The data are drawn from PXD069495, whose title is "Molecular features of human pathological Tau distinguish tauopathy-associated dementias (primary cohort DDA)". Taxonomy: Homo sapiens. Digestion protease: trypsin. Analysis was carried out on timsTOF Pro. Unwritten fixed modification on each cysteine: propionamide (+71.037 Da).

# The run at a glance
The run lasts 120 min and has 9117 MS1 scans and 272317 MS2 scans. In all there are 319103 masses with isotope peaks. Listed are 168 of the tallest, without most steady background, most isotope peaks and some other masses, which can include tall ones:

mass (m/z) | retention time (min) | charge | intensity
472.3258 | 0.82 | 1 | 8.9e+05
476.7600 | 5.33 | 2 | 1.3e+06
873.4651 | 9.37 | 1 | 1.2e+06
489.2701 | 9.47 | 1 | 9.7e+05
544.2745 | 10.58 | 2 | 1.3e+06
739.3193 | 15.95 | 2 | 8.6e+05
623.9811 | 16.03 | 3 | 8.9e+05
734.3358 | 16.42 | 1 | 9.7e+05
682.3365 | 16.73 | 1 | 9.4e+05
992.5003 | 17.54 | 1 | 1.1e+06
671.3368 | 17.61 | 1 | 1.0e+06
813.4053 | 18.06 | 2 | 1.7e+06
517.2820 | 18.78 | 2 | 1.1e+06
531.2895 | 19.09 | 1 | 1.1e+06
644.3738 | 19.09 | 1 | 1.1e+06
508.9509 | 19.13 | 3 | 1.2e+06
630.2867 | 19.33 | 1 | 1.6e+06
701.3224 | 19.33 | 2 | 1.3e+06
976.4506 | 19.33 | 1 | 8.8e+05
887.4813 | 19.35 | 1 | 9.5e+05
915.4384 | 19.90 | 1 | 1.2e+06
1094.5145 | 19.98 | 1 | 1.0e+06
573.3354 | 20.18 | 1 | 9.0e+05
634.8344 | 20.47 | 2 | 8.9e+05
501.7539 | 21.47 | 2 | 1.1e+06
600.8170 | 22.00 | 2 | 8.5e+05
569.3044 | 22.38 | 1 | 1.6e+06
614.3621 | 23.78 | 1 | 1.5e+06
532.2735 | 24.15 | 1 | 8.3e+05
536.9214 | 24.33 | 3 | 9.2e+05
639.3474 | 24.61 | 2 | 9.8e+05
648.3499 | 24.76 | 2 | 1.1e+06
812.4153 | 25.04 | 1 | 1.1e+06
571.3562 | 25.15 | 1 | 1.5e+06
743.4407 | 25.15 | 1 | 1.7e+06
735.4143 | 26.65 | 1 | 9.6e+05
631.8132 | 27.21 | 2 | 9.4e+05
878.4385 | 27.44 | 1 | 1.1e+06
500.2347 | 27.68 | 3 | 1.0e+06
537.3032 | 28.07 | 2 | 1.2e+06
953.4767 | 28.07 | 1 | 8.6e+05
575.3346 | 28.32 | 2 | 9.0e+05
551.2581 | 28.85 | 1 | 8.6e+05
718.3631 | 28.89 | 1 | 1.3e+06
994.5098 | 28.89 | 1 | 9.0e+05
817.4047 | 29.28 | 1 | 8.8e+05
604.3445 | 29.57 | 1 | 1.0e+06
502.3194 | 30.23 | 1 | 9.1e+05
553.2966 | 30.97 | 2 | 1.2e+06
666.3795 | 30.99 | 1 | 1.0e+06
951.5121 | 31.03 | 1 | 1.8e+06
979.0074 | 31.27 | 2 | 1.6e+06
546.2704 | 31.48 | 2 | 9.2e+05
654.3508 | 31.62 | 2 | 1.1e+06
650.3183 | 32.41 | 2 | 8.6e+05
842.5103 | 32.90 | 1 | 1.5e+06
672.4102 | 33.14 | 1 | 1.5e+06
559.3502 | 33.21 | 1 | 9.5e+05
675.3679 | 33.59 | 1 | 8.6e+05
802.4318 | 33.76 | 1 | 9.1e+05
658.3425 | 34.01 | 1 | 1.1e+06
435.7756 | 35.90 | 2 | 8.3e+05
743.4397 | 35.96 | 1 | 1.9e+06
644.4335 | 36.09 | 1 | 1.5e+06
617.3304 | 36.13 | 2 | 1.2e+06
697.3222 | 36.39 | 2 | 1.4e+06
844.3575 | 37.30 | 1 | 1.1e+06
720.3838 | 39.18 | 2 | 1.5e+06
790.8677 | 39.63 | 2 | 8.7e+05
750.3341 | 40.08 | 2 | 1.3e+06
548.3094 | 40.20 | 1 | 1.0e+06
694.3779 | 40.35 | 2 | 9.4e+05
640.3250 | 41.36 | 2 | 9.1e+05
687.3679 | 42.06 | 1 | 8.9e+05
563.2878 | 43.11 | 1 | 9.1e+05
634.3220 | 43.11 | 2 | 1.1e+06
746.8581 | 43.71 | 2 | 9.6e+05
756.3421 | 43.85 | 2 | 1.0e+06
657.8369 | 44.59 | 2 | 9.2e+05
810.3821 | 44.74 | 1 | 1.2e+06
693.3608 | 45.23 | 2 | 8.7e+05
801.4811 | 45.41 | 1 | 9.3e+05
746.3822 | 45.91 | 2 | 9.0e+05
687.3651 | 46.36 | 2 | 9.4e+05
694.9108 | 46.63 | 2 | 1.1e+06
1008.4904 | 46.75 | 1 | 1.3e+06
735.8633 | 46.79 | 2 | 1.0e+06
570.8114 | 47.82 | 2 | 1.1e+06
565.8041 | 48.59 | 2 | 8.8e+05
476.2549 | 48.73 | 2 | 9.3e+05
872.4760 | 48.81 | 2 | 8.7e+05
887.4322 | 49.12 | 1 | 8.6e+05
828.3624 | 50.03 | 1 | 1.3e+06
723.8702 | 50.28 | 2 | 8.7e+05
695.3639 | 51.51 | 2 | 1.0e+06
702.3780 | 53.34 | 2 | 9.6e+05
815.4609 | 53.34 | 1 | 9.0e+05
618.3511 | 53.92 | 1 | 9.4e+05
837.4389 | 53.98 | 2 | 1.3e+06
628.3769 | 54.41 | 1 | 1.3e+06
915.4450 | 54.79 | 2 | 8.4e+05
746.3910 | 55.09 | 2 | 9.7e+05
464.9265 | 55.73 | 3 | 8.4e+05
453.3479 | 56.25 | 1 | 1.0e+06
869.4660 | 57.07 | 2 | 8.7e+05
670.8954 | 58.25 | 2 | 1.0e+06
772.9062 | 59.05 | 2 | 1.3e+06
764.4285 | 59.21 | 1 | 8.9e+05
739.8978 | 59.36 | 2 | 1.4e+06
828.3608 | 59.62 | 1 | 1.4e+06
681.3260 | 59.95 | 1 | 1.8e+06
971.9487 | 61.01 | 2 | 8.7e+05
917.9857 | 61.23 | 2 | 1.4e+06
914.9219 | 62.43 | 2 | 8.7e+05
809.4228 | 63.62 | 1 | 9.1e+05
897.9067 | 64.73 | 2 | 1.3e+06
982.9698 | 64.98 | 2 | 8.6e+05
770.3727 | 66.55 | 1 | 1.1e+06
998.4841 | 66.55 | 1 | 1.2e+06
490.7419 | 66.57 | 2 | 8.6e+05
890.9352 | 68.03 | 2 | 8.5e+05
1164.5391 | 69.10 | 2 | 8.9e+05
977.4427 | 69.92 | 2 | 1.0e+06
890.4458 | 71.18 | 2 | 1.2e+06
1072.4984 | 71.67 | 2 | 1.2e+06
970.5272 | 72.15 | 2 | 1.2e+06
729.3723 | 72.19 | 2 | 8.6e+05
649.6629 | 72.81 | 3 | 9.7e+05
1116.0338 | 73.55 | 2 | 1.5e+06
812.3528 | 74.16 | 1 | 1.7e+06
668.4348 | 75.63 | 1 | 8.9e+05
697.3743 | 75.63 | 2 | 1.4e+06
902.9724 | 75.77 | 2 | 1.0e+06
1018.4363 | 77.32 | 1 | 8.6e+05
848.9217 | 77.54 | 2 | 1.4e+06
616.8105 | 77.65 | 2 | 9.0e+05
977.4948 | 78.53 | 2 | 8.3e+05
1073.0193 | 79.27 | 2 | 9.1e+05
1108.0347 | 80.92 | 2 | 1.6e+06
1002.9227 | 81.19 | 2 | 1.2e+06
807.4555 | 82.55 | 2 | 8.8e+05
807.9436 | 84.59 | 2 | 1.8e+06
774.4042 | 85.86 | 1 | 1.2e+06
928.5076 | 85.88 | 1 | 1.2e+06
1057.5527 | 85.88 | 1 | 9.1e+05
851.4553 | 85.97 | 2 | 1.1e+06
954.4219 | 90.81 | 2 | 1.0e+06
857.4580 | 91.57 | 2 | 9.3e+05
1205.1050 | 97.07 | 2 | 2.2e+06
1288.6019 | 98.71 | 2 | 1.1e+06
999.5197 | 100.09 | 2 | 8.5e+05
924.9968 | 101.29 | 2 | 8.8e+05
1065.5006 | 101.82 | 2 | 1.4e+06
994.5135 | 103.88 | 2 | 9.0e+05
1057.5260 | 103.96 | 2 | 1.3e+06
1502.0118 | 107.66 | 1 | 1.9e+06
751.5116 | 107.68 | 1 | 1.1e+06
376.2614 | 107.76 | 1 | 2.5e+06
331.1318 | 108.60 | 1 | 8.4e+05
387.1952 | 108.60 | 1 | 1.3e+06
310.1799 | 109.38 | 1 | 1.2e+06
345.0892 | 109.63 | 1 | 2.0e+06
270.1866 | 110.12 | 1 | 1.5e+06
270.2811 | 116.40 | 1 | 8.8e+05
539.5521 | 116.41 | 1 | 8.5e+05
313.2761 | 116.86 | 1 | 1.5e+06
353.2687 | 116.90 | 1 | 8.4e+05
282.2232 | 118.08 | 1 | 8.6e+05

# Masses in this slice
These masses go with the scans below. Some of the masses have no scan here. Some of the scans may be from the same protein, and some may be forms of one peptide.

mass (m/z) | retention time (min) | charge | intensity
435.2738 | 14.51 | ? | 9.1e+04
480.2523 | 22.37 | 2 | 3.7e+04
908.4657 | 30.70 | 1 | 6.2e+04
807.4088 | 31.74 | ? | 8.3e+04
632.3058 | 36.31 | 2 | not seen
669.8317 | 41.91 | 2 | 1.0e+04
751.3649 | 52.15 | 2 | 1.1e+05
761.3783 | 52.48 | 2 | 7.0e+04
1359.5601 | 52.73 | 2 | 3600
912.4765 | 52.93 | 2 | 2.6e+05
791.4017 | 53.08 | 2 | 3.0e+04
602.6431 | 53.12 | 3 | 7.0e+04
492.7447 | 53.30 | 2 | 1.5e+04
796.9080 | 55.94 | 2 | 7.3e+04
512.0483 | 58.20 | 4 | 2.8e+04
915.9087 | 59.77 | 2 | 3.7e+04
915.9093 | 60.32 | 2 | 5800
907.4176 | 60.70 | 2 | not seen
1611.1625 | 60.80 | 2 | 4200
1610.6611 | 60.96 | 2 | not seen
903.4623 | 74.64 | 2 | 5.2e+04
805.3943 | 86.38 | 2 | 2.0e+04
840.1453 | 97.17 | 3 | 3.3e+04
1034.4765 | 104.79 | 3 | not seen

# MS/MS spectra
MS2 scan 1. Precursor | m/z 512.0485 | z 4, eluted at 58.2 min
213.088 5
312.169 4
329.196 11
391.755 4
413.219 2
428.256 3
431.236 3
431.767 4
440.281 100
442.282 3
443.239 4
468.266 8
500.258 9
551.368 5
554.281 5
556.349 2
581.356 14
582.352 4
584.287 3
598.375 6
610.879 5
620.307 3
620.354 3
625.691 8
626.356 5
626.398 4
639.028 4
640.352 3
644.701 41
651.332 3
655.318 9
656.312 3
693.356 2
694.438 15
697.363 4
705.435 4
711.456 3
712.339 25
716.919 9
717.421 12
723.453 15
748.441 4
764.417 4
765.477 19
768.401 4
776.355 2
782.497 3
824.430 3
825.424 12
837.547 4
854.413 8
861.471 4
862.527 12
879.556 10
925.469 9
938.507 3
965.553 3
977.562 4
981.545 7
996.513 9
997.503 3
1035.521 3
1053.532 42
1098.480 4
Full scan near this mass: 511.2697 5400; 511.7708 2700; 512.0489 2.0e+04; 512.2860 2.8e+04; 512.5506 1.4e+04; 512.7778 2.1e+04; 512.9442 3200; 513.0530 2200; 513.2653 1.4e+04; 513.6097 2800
Putative peptide: IGATNRPDIIDPAILRPGR (confidence 0.99)
From: Transitional endoplasmic reticulum ATPase (VCP, P55072) (or a close relative)
Matched peaks: 440.28 [y8^2], 644.70 [y18^3], 765.48 [y7-NH3], 694.44 [y6-NH3], 581.36 [y5-NH3], 862.53 [y8-NH3], 717.42 [y13^2 M+1], 825.42 [b8], 329.20 [y3], 879.56 [y8], 716.92 [y13^2], 468.27 [y4-NH3], 625.69 [y17^3], 598.38 [y5], 551.37 [int(PAILR)], 554.28 [int(PDIID)], 610.88 [y11^2], 213.09 [int(PD)], 312.17 [y3-NH3], 431.77 [y8-NH3^2], 443.24 [int(ATNR)], 977.56 [y9-NH3], 391.76 [y7^2], 782.50 [y7], 938.51 [b9], 413.22 [b8^2]

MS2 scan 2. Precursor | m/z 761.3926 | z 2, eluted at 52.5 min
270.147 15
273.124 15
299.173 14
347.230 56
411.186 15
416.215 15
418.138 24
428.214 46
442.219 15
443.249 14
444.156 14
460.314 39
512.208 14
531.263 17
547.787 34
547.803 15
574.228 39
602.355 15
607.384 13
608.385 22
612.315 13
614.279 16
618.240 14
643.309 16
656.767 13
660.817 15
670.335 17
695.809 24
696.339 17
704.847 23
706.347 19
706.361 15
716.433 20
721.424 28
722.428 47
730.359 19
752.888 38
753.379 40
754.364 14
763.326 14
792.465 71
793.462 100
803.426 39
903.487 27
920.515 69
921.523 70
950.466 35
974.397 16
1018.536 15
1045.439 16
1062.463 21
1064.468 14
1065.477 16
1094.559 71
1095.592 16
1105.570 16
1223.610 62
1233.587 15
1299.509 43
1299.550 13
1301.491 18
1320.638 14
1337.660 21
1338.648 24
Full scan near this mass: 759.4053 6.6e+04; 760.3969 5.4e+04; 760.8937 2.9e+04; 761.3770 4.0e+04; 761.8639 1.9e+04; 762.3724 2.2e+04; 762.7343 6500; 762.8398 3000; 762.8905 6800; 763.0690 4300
Putative peptide: IANECQANFISIK (confidence 0.99)
From: Transitional endoplasmic reticulum ATPase (VCP, P55072)
Matched peaks: 792.47 [y7], 1094.56 [y9], 921.52 [y8 M+1], 920.52 [y8], 1223.61 [y10], 347.23 [y3], 428.21 [b4], 460.31 [y4], 752.89 [precursor-NH3^2], 547.79 [y9^2], 721.42 [y6], 903.49 [y8-NH3], 418.14 [int(NEC)], 704.85 [y12^2], 1337.66 [y11], 1062.46 [b9], 696.34 [y12-NH3^2], 1045.44 [b9-NH3], 411.19 [b4-NH3], 660.82 [y11-NH3^2], 1320.64 [y11-NH3], 299.17 [b3], 607.38 [y5], 612.32 [y10^2]

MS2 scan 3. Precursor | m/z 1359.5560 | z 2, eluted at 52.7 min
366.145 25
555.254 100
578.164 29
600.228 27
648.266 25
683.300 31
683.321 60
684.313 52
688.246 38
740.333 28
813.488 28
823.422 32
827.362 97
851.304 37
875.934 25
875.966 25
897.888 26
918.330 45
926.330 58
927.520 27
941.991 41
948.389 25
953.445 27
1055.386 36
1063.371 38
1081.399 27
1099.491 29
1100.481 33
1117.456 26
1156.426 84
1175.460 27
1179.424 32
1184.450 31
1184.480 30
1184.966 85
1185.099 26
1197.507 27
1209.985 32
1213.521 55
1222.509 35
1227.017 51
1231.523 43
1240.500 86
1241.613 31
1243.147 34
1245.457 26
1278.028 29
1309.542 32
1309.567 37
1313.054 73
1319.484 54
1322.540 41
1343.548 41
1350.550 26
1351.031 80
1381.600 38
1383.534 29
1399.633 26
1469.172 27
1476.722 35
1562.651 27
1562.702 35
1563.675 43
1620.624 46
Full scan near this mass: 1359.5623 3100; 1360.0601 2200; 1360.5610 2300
Putative peptide: QGGAGPSQGSGGGTGGSVYTEDNDDDLYG (confidence 0.90)
From: Transitional endoplasmic reticulum ATPase (VCP, P55072)
Matched peaks: 555.25 [b7], 827.36 [b10], 1156.43 [y10], 1351.03 [precursor-NH3^2], 683.32 [b8], 926.33 [y8], 1213.52 [b16], 1319.48 [y11], 1381.60 [b18-H2O], 1055.39 [y9], 1562.70 [b19], 1099.49 [b14], 740.33 [b9], 1350.55 [precursor-H2O^2], 1399.63 [b18]

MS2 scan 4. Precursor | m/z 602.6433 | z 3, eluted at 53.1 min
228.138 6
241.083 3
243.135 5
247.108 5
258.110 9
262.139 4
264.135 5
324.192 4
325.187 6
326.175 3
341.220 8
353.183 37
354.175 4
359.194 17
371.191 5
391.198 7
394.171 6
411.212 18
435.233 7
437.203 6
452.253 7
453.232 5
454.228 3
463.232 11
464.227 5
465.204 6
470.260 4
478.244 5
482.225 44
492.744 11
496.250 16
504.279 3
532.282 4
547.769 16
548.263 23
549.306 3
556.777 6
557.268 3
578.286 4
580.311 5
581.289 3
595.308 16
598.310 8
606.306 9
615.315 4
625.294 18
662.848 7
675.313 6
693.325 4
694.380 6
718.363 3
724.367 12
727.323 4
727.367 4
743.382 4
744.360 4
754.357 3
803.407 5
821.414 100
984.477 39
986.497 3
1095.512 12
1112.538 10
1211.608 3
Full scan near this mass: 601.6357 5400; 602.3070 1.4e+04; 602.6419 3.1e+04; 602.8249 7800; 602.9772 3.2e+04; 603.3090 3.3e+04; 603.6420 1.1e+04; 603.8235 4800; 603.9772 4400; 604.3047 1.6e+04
Putative peptide: [-18.0106]-ELQELVQYPVEHPDK (confidence 0.65)
From: Transitional endoplasmic reticulum ATPase (VCP, P55072), if the peptide is right
Matched peaks: 821.41 [y7], 482.23 [b4], 984.48 [y8], 353.18 [b3], 548.26 [y9-NH3^2], 411.21 [y7^2], 625.29 [y5], 359.19 [y3], 547.77 [y9-H2O^2], 595.31 [b5], 496.25 [y4], 1095.51 [y9-NH3], 724.37 [y6], 492.74 [y8^2], 463.23 [int(PVEH)], 1112.54 [y9], 606.31 [y10^2], 258.11 [int(QE)], 341.22 [int(LVQ)], 662.85 [y11^2], 391.20 [int(VQY)], 325.19 [a3], 675.31 [int(PVEHPD)], 556.78 [y9^2], 694.38 [b6], 243.14 [int(EL)], 478.24 [y4-H2O], 371.19 [int(LQE)], 803.41 [y7-H2O], 262.14 [y2], 354.18 [y6-NH3^2], 470.26 [int(QELV)], 578.29 [b5-NH3], 727.37 [y12^2], 718.36 [y12-H2O^2], 504.28 [int(LVQY)], 1211.61 [y10], 454.23 [a4]

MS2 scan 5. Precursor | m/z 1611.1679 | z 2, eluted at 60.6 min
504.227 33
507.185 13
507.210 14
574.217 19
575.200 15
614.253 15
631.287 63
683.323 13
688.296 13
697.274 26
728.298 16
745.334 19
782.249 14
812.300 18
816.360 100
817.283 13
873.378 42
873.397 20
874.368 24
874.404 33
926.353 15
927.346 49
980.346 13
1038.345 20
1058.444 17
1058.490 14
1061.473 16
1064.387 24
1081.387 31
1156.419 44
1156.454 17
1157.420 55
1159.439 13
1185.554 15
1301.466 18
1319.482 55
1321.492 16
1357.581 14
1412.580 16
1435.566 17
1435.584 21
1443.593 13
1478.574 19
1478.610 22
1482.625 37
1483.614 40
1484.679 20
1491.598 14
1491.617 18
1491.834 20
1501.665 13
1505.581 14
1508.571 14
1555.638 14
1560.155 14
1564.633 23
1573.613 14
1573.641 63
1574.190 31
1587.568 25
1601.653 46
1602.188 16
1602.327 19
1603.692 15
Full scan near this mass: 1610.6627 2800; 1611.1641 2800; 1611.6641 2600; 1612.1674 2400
Putative peptide: FPSGNQGGAGPSQGSGGGTGGSVYTEDNDDDLYG selected as M+1 (confidence 0.85)
From: Transitional endoplasmic reticulum ATPase (VCP, P55072)
Matched peaks: 816.36 [b9], 631.29 [b6], 1157.42 [y10 M+1], 1319.48 [y11], 1601.65 [precursor-H2O^2], 1156.42 [y10], 873.38 [b10], 1483.61 [b18-NH3], 1482.63 [b18-H2O], 697.27 [y6], 1038.35 [y9-NH3], 745.33 [b8], 1301.47 [y11-H2O], 728.30 [b8-NH3], 614.25 [b6-NH3], 926.35 [y8], 1505.58 [y13], 1443.59 [b17], 688.30 [b7]

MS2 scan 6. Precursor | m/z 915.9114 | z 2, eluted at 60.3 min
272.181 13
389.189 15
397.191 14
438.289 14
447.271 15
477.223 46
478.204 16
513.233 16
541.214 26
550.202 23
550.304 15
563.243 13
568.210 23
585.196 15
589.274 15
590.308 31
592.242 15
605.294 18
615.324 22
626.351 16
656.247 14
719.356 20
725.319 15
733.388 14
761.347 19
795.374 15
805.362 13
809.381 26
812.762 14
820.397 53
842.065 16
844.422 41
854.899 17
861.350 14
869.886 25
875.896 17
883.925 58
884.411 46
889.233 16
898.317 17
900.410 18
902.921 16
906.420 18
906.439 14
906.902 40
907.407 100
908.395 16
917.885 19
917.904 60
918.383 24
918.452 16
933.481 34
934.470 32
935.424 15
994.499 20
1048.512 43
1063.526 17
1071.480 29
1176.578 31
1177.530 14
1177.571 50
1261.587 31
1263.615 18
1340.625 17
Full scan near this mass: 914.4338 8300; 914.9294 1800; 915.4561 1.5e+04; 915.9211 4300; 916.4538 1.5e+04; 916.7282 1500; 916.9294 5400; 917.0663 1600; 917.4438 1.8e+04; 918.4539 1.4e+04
Putative peptide: M[+15.9949]TN[+0.9840]GFSGADLTEICQR (confidence 0.95)
From: Transitional endoplasmic reticulum ATPase (VCP, P55072)
Matched peaks: 907.41 [precursor-NH3^2], 820.40 [y6], 477.22 [y3], 1048.51 [y8], 906.90 [precursor-H2O^2], 933.48 [y7], 590.31 [y4], 1176.58 [y10], 550.20 [b5-H2O], 568.21 [b5], 719.36 [y5], 1263.62 [y11], 898.32 [b9]

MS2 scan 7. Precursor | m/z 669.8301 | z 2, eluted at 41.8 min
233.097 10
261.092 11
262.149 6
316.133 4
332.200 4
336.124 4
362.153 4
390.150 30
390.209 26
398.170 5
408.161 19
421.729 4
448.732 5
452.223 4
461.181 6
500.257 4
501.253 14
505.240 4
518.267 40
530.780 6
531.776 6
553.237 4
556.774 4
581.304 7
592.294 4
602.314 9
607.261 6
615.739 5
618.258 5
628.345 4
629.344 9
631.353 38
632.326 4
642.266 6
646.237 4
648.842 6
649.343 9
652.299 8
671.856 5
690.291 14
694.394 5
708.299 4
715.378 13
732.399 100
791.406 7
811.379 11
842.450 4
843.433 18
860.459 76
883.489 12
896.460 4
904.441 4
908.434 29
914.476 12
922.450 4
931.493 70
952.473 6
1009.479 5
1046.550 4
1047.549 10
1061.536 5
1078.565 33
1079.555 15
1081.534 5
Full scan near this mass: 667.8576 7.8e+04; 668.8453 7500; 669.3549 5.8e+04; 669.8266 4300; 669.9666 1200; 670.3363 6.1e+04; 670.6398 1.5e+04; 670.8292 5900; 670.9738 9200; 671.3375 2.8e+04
Putative peptide: EMFAQTLQQSR (confidence 0.99)
From: Transitional endoplasmic reticulum ATPase (VCP, P55072)
Matched peaks: 732.40 [y6], 860.46 [y7], 931.49 [y8], 518.27 [y4], 631.35 [y5], 1078.57 [y9], 390.15 [b3-H2O], 390.21 [y3], 408.16 [b3], 843.43 [y7-NH3], 690.29 [b6-H2O], 715.38 [y6-NH3], 914.48 [y8-NH3], 261.09 [b2], 233.10 [a2], 262.15 [y2], 461.18 [b4-H2O], 530.78 [y9-H2O^2], 607.26 [b5], 1061.54 [y9-NH3], 500.26 [y4-H2O], 708.30 [b6], 421.73 [y7-H2O^2], 842.45 [y7-H2O]

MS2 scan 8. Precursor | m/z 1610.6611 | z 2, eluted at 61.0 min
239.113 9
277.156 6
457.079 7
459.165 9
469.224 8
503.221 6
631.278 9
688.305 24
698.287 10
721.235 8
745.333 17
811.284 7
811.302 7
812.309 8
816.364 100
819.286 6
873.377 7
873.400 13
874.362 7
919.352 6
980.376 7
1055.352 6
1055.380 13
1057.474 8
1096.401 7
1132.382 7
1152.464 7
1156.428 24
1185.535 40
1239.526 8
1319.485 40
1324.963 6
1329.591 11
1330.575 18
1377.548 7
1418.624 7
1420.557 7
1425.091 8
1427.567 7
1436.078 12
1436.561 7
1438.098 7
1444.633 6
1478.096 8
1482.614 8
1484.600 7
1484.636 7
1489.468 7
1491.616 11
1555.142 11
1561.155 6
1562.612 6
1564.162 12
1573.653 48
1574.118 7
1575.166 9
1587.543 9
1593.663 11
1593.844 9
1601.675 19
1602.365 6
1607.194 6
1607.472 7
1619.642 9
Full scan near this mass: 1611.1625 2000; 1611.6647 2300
Against scan 3, this peptide measures about 502.21 Da heavier. Recurring here: that scan's y9, y10 and y11. Shifted by that mass: that scan's b7 to 1057.47 (b12 here), b8 to 1185.54 (b13 here), b10 to 1329.59 (b15 here), b14 to 1601.68 (b19 here).
Putative peptide: FPSGNQGGAGPSQGSGGGTGGSVYTEDNDDDLYG (confidence 0.90)
From: Transitional endoplasmic reticulum ATPase (VCP, P55072)
Matched peaks: 816.36 [b9], 1319.49 [y11], 1185.54 [b13], 1156.43 [y10], 688.31 [b7], 1601.68 [b19], 745.33 [b8], 1055.38 [y9], 1329.59 [b15], 1619.64 [y15], 631.28 [b6], 1482.61 [b18-H2O], 1057.47 [b12], 873.38 [b10], 811.30 [y7], 1562.61 [y14], 277.16 [int(LY)], 503.22 [b5]

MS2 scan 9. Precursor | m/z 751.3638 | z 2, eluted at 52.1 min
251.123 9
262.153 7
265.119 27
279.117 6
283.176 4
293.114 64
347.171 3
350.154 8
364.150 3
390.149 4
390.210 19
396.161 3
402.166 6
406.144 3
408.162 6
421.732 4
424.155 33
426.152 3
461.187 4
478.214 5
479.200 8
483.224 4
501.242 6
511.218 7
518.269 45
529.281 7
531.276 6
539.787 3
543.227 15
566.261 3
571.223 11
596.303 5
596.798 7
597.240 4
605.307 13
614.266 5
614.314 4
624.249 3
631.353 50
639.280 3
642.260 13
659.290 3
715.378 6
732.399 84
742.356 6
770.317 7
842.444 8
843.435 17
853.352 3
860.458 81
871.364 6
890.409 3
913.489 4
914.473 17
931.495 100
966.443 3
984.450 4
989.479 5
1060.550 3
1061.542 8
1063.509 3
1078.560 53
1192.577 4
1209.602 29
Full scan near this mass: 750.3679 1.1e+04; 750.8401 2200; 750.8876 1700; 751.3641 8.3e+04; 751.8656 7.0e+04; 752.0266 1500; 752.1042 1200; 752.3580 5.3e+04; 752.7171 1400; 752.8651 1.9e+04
Relative to scan 7, the neutral mass is about 163.07 Da heavier. The peaks in common include scan 7's y2, y3, y4, y5, y6, y7, y8 and y9. Shifted by that mass: that scan's b2 to 424.16 (b3 here), b3 to 571.22 (b4 here), b5 to 770.32 (b6 here), b6 to 871.36 (b7 here).
Putative peptide: YEMFAQTLQQSR (confidence 0.99)
From: Transitional endoplasmic reticulum ATPase (VCP, P55072)
Matched peaks: 931.50 [y8], 732.40 [y6], 860.46 [y7], 293.11 [b2], 1078.56 [y9], 631.35 [y5], 518.27 [y4], 424.16 [b3], 1209.60 [y10], 265.12 [a2], 390.21 [y3], 914.47 [y8-NH3], 843.44 [y7-NH3], 543.23 [a4], 642.26 [b5], 605.31 [y10^2], 571.22 [b4], 251.12 [int(MF-CO)], 350.15 [int(MFA)], 479.20 [int(EMFA)], 1061.54 [y9-NH3], 842.44 [y7-H2O], 596.80 [y10-NH3^2], 770.32 [b6], 262.15 [y2], 531.28 [y9-NH3^2], 408.16 [int(EMF)], 279.12 [int(MF)], 715.38 [y6-NH3], 501.24 [y4-NH3], 742.36 [precursor-H2O^2], 871.36 [b7], 614.27 [a5], 596.30 [y10-H2O^2], 478.21 [int(MFAQ)], 913.49 [y8-H2O], 390.15 [int(EMF-H2O)], 421.73 [y7-H2O^2], 1192.58 [y10-NH3], 984.45 [b8], 624.25 [b5-H2O], 1060.55 [y9-H2O], 966.44 [b8-H2O], 406.14 [b3-H2O], 539.79 [y9^2], 853.35 [b7-H2O], 347.17 [int(FAQ)], 396.16 [a3]

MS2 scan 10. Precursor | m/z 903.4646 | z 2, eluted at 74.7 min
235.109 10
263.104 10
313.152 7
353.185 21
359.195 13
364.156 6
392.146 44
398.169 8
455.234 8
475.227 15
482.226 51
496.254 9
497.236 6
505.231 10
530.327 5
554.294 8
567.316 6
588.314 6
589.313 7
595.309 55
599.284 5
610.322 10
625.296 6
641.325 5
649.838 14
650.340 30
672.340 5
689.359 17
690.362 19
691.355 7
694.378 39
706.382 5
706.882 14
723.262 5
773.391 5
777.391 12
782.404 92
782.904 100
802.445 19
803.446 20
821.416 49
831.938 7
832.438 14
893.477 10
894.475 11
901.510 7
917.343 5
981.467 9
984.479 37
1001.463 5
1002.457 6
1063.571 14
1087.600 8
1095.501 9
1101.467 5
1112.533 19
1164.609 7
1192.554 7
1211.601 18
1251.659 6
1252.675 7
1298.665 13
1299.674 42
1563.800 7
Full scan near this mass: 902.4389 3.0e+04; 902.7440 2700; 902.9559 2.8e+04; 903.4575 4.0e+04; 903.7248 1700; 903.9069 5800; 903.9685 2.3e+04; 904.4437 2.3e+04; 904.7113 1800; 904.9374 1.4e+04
Putative peptide: ELQE[-18.0106]LVQYPVEHPDK (confidence 0.80) or E[-18.0106]LQELVQYPVEHPDK (confidence 0.05)
Positional isomers that this scan does not fully resolve.
From: Transitional endoplasmic reticulum ATPase (VCP, P55072)
Matched peaks (first sequence): 782.90 [y13^2 M+1], 782.40 [y13^2], 595.31 [b5], 482.23 [b4], 821.42 [y7], 694.38 [b6], 984.48 [y8], 353.19 [b3-H2O], 1112.53 [y9], 1211.60 [y10], 359.20 [y3], 1095.50 [y9-NH3], 496.25 [y4], 1164.61 [b10-NH3], 1563.80 [y13], 567.32 [a5], 625.30 [y5], 773.39 [y13-H2O^2]

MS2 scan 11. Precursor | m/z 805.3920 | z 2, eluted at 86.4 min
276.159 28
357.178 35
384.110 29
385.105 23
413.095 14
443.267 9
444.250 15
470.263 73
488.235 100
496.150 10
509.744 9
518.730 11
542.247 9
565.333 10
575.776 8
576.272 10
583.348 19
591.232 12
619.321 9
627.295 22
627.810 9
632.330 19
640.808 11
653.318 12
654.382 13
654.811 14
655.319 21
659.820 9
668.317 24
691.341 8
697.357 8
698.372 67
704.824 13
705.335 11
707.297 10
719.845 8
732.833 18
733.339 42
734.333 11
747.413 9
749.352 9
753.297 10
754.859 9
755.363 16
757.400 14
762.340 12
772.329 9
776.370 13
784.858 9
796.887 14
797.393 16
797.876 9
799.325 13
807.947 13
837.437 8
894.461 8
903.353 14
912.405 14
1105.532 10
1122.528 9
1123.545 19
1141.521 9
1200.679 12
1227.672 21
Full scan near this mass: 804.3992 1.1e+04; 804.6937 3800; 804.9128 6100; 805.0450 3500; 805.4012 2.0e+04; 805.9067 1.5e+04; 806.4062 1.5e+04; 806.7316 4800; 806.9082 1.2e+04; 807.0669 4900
Putative peptide: unknown

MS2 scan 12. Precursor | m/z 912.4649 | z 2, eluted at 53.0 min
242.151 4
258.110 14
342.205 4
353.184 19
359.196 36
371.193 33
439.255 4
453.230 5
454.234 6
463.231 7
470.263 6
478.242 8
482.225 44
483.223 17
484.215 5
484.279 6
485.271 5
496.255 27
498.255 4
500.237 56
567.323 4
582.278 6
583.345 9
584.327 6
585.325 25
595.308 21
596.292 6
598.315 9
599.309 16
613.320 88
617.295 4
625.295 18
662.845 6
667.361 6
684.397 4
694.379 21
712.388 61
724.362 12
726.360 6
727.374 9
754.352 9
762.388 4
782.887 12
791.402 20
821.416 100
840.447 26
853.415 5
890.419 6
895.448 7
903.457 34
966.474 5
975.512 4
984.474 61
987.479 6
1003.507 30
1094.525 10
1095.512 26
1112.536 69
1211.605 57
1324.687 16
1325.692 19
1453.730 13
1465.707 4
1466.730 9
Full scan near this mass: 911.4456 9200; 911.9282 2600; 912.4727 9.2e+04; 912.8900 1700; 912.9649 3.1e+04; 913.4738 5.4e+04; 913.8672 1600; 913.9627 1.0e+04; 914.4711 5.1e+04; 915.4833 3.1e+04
Putative peptide: ELQELVQYPVEHPDK (confidence 0.99)
From: Transitional endoplasmic reticulum ATPase (VCP, P55072)
Matched peaks: 821.42 [y7], 613.32 [b5], 1112.54 [y9], 984.47 [y8], 712.39 [b6], 1211.61 [y10], 500.24 [b4], 482.23 [b4-H2O], 359.20 [y3], 903.46 [precursor-H2O^2], 371.19 [b3], 1003.51 [b8], 496.26 [y4], 840.45 [b7], 1095.51 [y9-NH3], 585.33 [a5], 595.31 [b5-H2O], 694.38 [b6-H2O], 791.40 [y13^2], 353.18 [b3-H2O], 1325.69 [y11 M+1], 625.30 [y5], 1324.69 [y11], 258.11 [int(QE)], 1453.73 [y12], 782.89 [y13-NH3^2], 724.36 [y6], 1094.53 [y9-H2O], 727.37 [y12^2], 478.24 [y4-H2O], 463.23 [int(PVEH)], 470.26 [int(QELV)], 484.28 [int(LQEL)], 596.29 [b5-NH3], 662.85 [y11^2], 966.47 [y8-H2O], 975.51 [a8], 242.15 [int(LQ)], 342.21 [int(ELV)], 684.40 [a6]

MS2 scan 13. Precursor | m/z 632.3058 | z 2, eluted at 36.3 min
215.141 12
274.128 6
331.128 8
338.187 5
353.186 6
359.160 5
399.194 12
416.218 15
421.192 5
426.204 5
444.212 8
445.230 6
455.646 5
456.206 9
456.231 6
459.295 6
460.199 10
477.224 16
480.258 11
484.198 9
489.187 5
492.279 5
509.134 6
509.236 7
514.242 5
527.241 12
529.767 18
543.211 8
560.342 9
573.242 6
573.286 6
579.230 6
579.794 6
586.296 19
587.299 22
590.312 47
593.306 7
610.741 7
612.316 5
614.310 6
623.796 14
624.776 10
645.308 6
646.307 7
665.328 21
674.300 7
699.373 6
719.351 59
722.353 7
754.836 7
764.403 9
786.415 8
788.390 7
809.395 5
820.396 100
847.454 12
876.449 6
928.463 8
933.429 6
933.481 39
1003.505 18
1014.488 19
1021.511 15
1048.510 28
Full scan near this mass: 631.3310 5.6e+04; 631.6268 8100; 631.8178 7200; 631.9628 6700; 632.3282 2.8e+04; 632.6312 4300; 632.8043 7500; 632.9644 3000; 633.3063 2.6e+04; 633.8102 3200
Against scan 6, this peptide measures about 567.21 Da lighter. Shared peaks include scan 6's y3, y4, y5, y6, y7 and y8.
Putative peptide: SGADLTEICQR (confidence 0.99)
From: Transitional endoplasmic reticulum ATPase (VCP, P55072)
Matched peaks: 820.40 [y6], 719.35 [y5], 590.31 [y4], 933.48 [y7], 1048.51 [y8], 477.22 [y3], 623.80 [precursor-NH3^2], 215.14 [int(LT)], 527.24 [b6-H2O], 460.20 [y3-NH3], 331.13 [b4], 444.21 [b5], 674.30 [b7], 646.31 [a7], 573.29 [y4-NH3], 579.79 [y10-H2O^2], 426.20 [b5-H2O]

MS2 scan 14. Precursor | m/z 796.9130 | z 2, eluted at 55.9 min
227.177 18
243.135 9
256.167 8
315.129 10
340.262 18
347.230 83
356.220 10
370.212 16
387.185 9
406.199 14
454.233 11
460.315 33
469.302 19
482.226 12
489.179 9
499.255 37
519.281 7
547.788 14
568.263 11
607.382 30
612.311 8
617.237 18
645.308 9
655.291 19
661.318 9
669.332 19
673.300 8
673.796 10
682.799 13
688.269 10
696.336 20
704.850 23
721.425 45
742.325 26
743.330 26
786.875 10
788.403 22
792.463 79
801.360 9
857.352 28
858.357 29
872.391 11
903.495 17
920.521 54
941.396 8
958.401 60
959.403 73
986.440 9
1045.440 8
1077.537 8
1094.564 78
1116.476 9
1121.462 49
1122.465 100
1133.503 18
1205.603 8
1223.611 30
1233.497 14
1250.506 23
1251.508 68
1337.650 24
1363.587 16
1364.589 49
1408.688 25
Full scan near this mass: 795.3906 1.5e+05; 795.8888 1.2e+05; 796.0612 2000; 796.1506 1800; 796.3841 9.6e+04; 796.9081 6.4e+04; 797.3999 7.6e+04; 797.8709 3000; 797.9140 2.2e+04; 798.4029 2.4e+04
Compared with scan 2, the neutral mass is about 71.04 Da heavier. The peaks in common include that scan's y7, y8, y9, y9^2, y10, y10^2, y11 and y12^2. Moved by the same mass: scan 2's b3 to 370.21 (b4 here), b4 to 499.26 (b5 here), b9 to 1133.50 (b10 here).
Putative peptide: AIANECQANFISIK (confidence 0.99)
From: Transitional endoplasmic reticulum ATPase (VCP, P55072)
Matched peaks: 347.23 [y3], 792.46 [y7], 1094.56 [y9], 920.52 [y8], 721.43 [y6], 499.26 [b5], 460.32 [y4], 1223.61 [y10], 607.38 [y5], 1408.69 [y12], 1337.65 [y11], 704.85 [y12^2], 788.40 [precursor-NH3^2], 696.34 [y12-NH3^2], 669.33 [y11^2], 655.29 [b6-H2O], 1133.50 [b10], 903.50 [y8-NH3], 370.21 [b4], 547.79 [y9^2], 482.23 [b5-NH3], 872.39 [b8], 315.13 [int(ANE)], 645.31 [a6], 1116.48 [b10-NH3], 986.44 [b9], 801.36 [b7], 489.18 [int(ANEC)], 673.30 [b6], 1205.60 [y10-H2O], 256.17 [b3], 612.31 [y10^2], 1077.54 [y9-NH3]
Probably co-isolated: LLLEYTDSSYEEK [z=2] - 227.18 [b2], 340.26 [b3], 469.30 [b4], 568.26 [y4], 742.33 [y6], 857.35 [y7], 958.40 [y8], 1121.46 [y9], 1250.51 [y10], 1363.59 [y11]

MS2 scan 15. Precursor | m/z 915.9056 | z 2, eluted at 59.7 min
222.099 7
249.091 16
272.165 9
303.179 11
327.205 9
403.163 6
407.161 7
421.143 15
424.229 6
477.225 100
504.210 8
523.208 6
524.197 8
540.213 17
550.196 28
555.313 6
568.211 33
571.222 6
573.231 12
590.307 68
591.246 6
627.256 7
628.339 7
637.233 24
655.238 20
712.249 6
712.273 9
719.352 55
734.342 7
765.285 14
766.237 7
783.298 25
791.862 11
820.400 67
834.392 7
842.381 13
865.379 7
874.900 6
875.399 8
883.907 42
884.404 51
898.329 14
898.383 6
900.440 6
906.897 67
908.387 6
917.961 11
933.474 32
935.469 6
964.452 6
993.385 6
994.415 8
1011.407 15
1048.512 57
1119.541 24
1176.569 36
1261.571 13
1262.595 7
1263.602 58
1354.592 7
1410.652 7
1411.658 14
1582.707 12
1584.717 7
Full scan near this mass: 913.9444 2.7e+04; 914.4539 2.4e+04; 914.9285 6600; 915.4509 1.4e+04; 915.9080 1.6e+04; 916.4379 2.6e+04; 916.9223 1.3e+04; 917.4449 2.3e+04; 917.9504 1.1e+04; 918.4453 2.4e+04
The same precursor as scan 6. Shared peaks include that scan's y3, y4, y5, y6, y7, y8, y10 and y11.
Putative peptide: M[+15.9949]TN[+0.9840]GFSGADLTEICQR (confidence 0.98)
From: Transitional endoplasmic reticulum ATPase (VCP, P55072)
Matched peaks: 477.23 [y3], 590.31 [y4], 820.40 [y6], 906.90 [precursor-H2O^2], 1263.60 [y11], 1048.51 [y8], 719.35 [y5], 884.40 [precursor-CH4SO^2 M+1], 883.91 [precursor-CH4SO^2], 1176.57 [y10], 568.21 [b5], 933.47 [y7], 550.20 [b5-H2O], 783.30 [b8], 637.23 [b6-H2O], 1119.54 [y9], 655.24 [b6], 540.21 [a5], 249.09 [b2], 421.14 [b4], 1011.41 [b10], 765.29 [b8-H2O], 898.33 [b9], 842.38 [y15^2], 1582.71 [y14], 303.18 [y2], 791.86 [y14^2], 504.21 [b5-CH4SO], 1410.65 [y12], 734.34 [y13^2], 1354.59 [b13], 712.25 [b7], 993.39 [b10-H2O]

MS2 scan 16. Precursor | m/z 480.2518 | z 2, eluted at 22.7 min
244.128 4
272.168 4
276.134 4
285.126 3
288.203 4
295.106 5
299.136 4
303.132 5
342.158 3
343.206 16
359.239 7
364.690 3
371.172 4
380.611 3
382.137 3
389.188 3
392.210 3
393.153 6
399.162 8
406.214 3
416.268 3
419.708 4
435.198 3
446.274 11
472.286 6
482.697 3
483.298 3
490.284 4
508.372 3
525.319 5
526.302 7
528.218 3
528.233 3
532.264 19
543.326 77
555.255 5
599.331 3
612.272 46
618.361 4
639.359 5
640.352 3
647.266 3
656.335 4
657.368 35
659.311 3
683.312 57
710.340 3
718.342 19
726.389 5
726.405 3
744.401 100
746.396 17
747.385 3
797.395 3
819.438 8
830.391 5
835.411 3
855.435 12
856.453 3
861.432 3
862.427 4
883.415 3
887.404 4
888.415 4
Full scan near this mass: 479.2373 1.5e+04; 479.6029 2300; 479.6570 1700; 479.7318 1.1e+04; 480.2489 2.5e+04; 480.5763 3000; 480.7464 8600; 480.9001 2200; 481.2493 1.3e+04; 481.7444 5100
Putative peptide: SQSNPSALR (confidence 0.99)
From: Transitional endoplasmic reticulum ATPase (VCP, P55072)
Matched peaks: 744.40 [y7], 543.33 [y5], 657.37 [y6], 855.44 [y8-NH3], 446.27 [y4], 399.16 [b4-H2O], 359.24 [y3], 526.30 [y5-NH3], 303.13 [b3], 726.39 [y7-H2O], 525.32 [y5-H2O], 639.36 [y6-H2O], 299.14 [int(SNP)], 272.17 [y5^2], 288.20 [y2], 640.35 [y6-NH3]

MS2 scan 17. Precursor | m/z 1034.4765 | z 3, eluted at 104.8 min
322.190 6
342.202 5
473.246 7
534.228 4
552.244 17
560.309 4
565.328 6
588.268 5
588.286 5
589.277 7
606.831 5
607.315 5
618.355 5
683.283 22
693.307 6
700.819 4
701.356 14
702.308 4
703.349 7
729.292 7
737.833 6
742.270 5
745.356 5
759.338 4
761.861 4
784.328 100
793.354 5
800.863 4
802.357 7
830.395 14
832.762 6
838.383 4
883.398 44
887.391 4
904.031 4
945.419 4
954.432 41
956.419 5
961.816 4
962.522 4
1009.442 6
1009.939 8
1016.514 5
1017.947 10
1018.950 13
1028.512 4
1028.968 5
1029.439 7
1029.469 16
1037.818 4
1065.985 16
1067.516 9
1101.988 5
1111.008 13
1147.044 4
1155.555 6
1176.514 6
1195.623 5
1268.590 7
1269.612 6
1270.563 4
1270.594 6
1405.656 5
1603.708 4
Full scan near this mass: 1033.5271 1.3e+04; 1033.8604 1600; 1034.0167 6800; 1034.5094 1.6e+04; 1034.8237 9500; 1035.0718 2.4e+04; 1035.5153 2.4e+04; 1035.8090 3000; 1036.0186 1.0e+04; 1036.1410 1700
Putative peptide: MDLIDLEDETIDAEVMNSLAVTMDDFR (confidence 0.99)
From: Transitional endoplasmic reticulum ATPase (VCP, P55072)
Matched peaks: 784.33 [y6], 883.40 [y7], 954.43 [y8], 683.28 [y5], 552.24 [y4], 830.40 [b7], 701.36 [b6], 1067.52 [y9], 473.25 [b4], 1268.59 [y11], 322.19 [y2], 1270.59 [b11-H2O], 342.20 [int(DLI)], 588.27 [b5], 945.42 [b8], 534.23 [y4-H2O], 1603.71 [b14]

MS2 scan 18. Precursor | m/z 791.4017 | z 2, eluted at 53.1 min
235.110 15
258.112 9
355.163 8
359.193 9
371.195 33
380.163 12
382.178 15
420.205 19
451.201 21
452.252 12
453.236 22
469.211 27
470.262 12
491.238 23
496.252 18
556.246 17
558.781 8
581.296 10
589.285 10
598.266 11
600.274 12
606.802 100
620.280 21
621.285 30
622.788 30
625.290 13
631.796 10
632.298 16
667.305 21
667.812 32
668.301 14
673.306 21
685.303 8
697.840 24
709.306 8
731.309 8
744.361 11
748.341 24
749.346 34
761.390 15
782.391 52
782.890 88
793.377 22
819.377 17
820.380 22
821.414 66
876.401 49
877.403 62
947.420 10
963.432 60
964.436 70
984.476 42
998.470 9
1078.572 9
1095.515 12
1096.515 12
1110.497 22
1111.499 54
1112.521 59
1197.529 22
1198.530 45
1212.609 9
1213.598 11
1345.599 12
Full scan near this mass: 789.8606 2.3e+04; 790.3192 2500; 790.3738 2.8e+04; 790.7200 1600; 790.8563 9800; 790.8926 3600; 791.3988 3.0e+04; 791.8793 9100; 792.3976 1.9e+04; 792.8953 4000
Against scan 12, the neutral mass is about 242.13 Da lighter. Shared peaks include scan 12's y3, y4, y5, y7, y8 and y9. Moved by the same mass: scan 12's b4 to 258.11 (b2 here), b5 to 371.20 (b3 here), b6 to 470.26 (b4 here), b8 to 761.39 (b6 here).
Putative peptide: QELVQYPVEHPDK (confidence 0.99)
From: Transitional endoplasmic reticulum ATPase (VCP, P55072)
Matched peaks: 782.89 [precursor-NH3^2], 821.41 [y7], 1112.52 [y9], 782.39 [precursor-H2O^2], 984.48 [y8], 371.20 [b3], 453.24 [b4-NH3], 496.25 [y4], 761.39 [b6], 625.29 [y5], 1096.52 [y9-NH3 M+1], 452.25 [b4-H2O], 470.26 [b4], 1095.52 [y9-NH3], 744.36 [b6-NH3], 581.30 [b5-NH3], 258.11 [b2], 359.19 [y3]

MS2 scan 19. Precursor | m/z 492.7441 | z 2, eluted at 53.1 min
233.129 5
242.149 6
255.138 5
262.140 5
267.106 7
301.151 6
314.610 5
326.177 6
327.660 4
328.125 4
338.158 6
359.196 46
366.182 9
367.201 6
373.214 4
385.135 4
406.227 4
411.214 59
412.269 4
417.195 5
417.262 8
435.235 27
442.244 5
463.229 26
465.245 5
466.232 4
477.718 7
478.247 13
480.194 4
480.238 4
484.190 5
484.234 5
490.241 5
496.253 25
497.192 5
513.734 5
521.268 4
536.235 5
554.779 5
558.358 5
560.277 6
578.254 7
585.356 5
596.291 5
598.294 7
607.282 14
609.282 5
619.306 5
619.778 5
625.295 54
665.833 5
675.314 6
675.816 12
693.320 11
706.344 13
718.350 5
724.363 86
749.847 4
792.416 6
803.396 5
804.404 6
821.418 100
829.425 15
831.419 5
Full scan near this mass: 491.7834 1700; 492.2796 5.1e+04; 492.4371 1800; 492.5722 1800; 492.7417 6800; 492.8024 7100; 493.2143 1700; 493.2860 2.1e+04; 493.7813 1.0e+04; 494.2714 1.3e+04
Relative to scan 18, the neutral mass is about 597.32 Da lighter. Shared peaks include scan 18's y3, y4, y5 and y7.
Putative peptide: YPVEHPDK (confidence 0.99)
From: Transitional endoplasmic reticulum ATPase (VCP, P55072)
Matched peaks: 821.42 [y7], 724.36 [y6], 411.21 [y7^2], 625.30 [y5], 359.20 [y3], 463.23 [int(PVEH)], 496.25 [y4], 607.28 [y5-H2O], 478.25 [y4-H2O], 706.34 [y6-H2O], 675.31 [int(PVEHPD)], 804.40 [y7-NH3], 233.13 [a2], 262.14 [y2], 484.23 [precursor-NH3^2], 803.40 [y7-H2O]

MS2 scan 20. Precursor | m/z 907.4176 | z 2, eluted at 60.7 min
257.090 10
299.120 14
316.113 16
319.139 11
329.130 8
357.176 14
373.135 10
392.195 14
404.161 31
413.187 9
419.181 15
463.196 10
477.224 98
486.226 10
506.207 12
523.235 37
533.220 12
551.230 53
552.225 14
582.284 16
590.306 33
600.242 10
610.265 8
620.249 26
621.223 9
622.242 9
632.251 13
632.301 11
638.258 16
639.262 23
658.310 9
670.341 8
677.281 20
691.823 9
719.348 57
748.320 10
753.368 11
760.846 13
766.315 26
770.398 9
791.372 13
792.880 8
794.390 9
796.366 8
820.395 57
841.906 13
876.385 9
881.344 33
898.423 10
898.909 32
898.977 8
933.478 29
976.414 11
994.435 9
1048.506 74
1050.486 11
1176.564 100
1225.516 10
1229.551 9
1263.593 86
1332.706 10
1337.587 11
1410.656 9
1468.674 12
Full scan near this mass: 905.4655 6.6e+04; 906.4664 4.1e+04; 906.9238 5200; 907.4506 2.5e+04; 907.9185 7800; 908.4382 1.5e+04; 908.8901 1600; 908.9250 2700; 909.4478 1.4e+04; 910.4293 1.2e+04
Against scan 13, this peptide measures about 550.22 Da heavier. The peaks in common include scan 13's y3, y4, y5, y6, y7 and y8. Moved by the same mass: scan 13's b4 to 881.34 (b9 here), b5 to 994.44 (b10 here).
Putative peptide: MTNGFSGADLTEICQR (confidence 0.99)
From: Transitional endoplasmic reticulum ATPase (VCP, P55072)
Matched peaks: 1176.56 [y10], 477.22 [y3], 1263.59 [y11], 1048.51 [y8], 820.40 [y6], 719.35 [y5], 551.23 [b5], 523.24 [a5], 881.34 [b9], 590.31 [y4], 898.91 [precursor-NH3^2], 404.16 [b4], 933.48 [y7], 766.32 [b8], 620.25 [b6-H2O], 638.26 [b6], 357.18 [int(GADL)], 791.37 [y14^2], 533.22 [b5-H2O], 632.30 [y11^2], 976.41 [b10-H2O], 319.14 [a3], 1337.59 [b13], 1410.66 [y12], 621.22 [b6-NH3], 994.44 [b10], 610.27 [a6], 329.13 [b3-H2O]

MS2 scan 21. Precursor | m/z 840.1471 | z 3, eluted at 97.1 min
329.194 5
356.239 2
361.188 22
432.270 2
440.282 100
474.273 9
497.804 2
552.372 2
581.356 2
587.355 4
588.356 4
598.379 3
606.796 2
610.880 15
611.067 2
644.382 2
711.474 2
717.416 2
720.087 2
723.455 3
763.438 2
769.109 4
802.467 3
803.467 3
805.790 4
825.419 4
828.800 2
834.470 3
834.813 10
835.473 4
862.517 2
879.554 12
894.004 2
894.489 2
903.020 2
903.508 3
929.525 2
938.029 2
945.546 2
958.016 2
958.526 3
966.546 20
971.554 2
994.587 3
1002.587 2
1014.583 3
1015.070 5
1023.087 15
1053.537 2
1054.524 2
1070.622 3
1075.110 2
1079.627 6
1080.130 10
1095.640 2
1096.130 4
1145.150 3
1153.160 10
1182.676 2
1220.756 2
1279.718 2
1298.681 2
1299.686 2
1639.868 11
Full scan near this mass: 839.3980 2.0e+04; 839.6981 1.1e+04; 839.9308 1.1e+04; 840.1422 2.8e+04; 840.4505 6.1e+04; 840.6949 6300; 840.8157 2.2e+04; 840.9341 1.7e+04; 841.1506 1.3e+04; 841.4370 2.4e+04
Relative to scan 1, this peptide measures about 473.25 Da heavier. The peaks in common include scan 1's y3, y5, y8, y8^2 and y11^2. Moved by the same mass: that scan's b8 to 1298.68 (b12 here).
Putative peptide: NVFIIGATNRPDIIDPAILRPGR (confidence 0.99)
From: Transitional endoplasmic reticulum ATPase (VCP, P55072)
Matched peaks: 440.28 [y8^2], 361.19 [b3], 966.55 [y18^2], 610.88 [y11^2], 1023.09 [y19^2], 879.55 [y8], 1639.87 [b15], 1080.13 [y20^2 M+1], 1153.16 [y21^2], 474.27 [b4], 1079.63 [y20^2], 329.19 [y3], 769.11 [y21^3], 587.36 [b5], 958.53 [y18-NH3^2 M+1], 598.38 [y5], 834.47 [precursor-NH3^3], 1070.62 [y20-H2O^2], 994.59 [y9], 1014.58 [y19-NH3^2], 581.36 [y5-NH3], 1095.64 [b20^2], 958.02 [y18-NH3^2], 894.00 [y16-NH3^2], 862.52 [y8-NH3], 1299.69 [b12 M+1], 711.47 [y6], 1298.68 [b12], 929.53 [y17-NH3^2], 938.03 [y17^2], 1220.76 [y11], 644.38 [b6], 720.09 [y20^3], 356.24 [y6^2]

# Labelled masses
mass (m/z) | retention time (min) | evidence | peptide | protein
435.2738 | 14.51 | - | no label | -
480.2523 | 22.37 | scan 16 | SQSNPSALR | VCP
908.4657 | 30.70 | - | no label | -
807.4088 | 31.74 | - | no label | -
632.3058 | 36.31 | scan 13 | SGADLTEICQR | VCP
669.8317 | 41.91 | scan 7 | EMFAQTLQQSR | VCP
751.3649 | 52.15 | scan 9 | YEMFAQTLQQSR | VCP
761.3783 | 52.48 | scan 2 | IANECQANFISIK | VCP
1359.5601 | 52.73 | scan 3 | QGGAGPSQGSGGGTGGSVYTEDNDDDLYG | VCP
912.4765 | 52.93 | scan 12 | ELQELVQYPVEHPDK | VCP
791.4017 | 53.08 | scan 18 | QELVQYPVEHPDK | VCP
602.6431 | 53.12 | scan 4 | [-18.0106]-ELQELVQYPVEHPDK (uncertain) | VCP, if the peptide is right
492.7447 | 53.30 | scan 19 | YPVEHPDK | VCP
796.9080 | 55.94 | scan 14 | AIANECQANFISIK | VCP
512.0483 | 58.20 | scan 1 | IGATNRPDIIDPAILRPGR | VCP (or a close relative)
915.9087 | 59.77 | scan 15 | M[+15.9949]TN[+0.9840]GFSGADLTEICQR | VCP
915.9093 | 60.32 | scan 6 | M[+15.9949]TN[+0.9840]GFSGADLTEICQR | VCP
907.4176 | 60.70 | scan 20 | MTNGFSGADLTEICQR | VCP
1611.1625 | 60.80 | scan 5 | FPSGNQGGAGPSQGSGGGTGGSVYTEDNDDDLYG selected as M+1 | VCP
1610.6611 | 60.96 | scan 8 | FPSGNQGGAGPSQGSGGGTGGSVYTEDNDDDLYG | VCP
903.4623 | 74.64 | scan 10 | ELQE[-18.0106]LVQYPVEHPDK (site uncertain) | VCP
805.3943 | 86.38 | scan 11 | no label | -
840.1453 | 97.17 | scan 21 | NVFIIGATNRPDIIDPAILRPGR | VCP
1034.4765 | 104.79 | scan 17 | MDLIDLEDETIDAEVMNSLAVTMDDFR | VCP

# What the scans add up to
- Scans 1, 2, 3, 5, 6, 7, 8, 9, 10, 12, 13, 14, 15, 16, 17, 18, 19, 20 and 21: 15 peptides of Transitional endoplasmic reticulum ATPase (VCP, P55072). These scans cover residues 427-453, 457-465, 488-502, 530-543, 616-638, 678-693, 755-766 and 773-806 of its 806 residues. 1 of the peptides could also come from a close relative. Scan 4 may belong here too.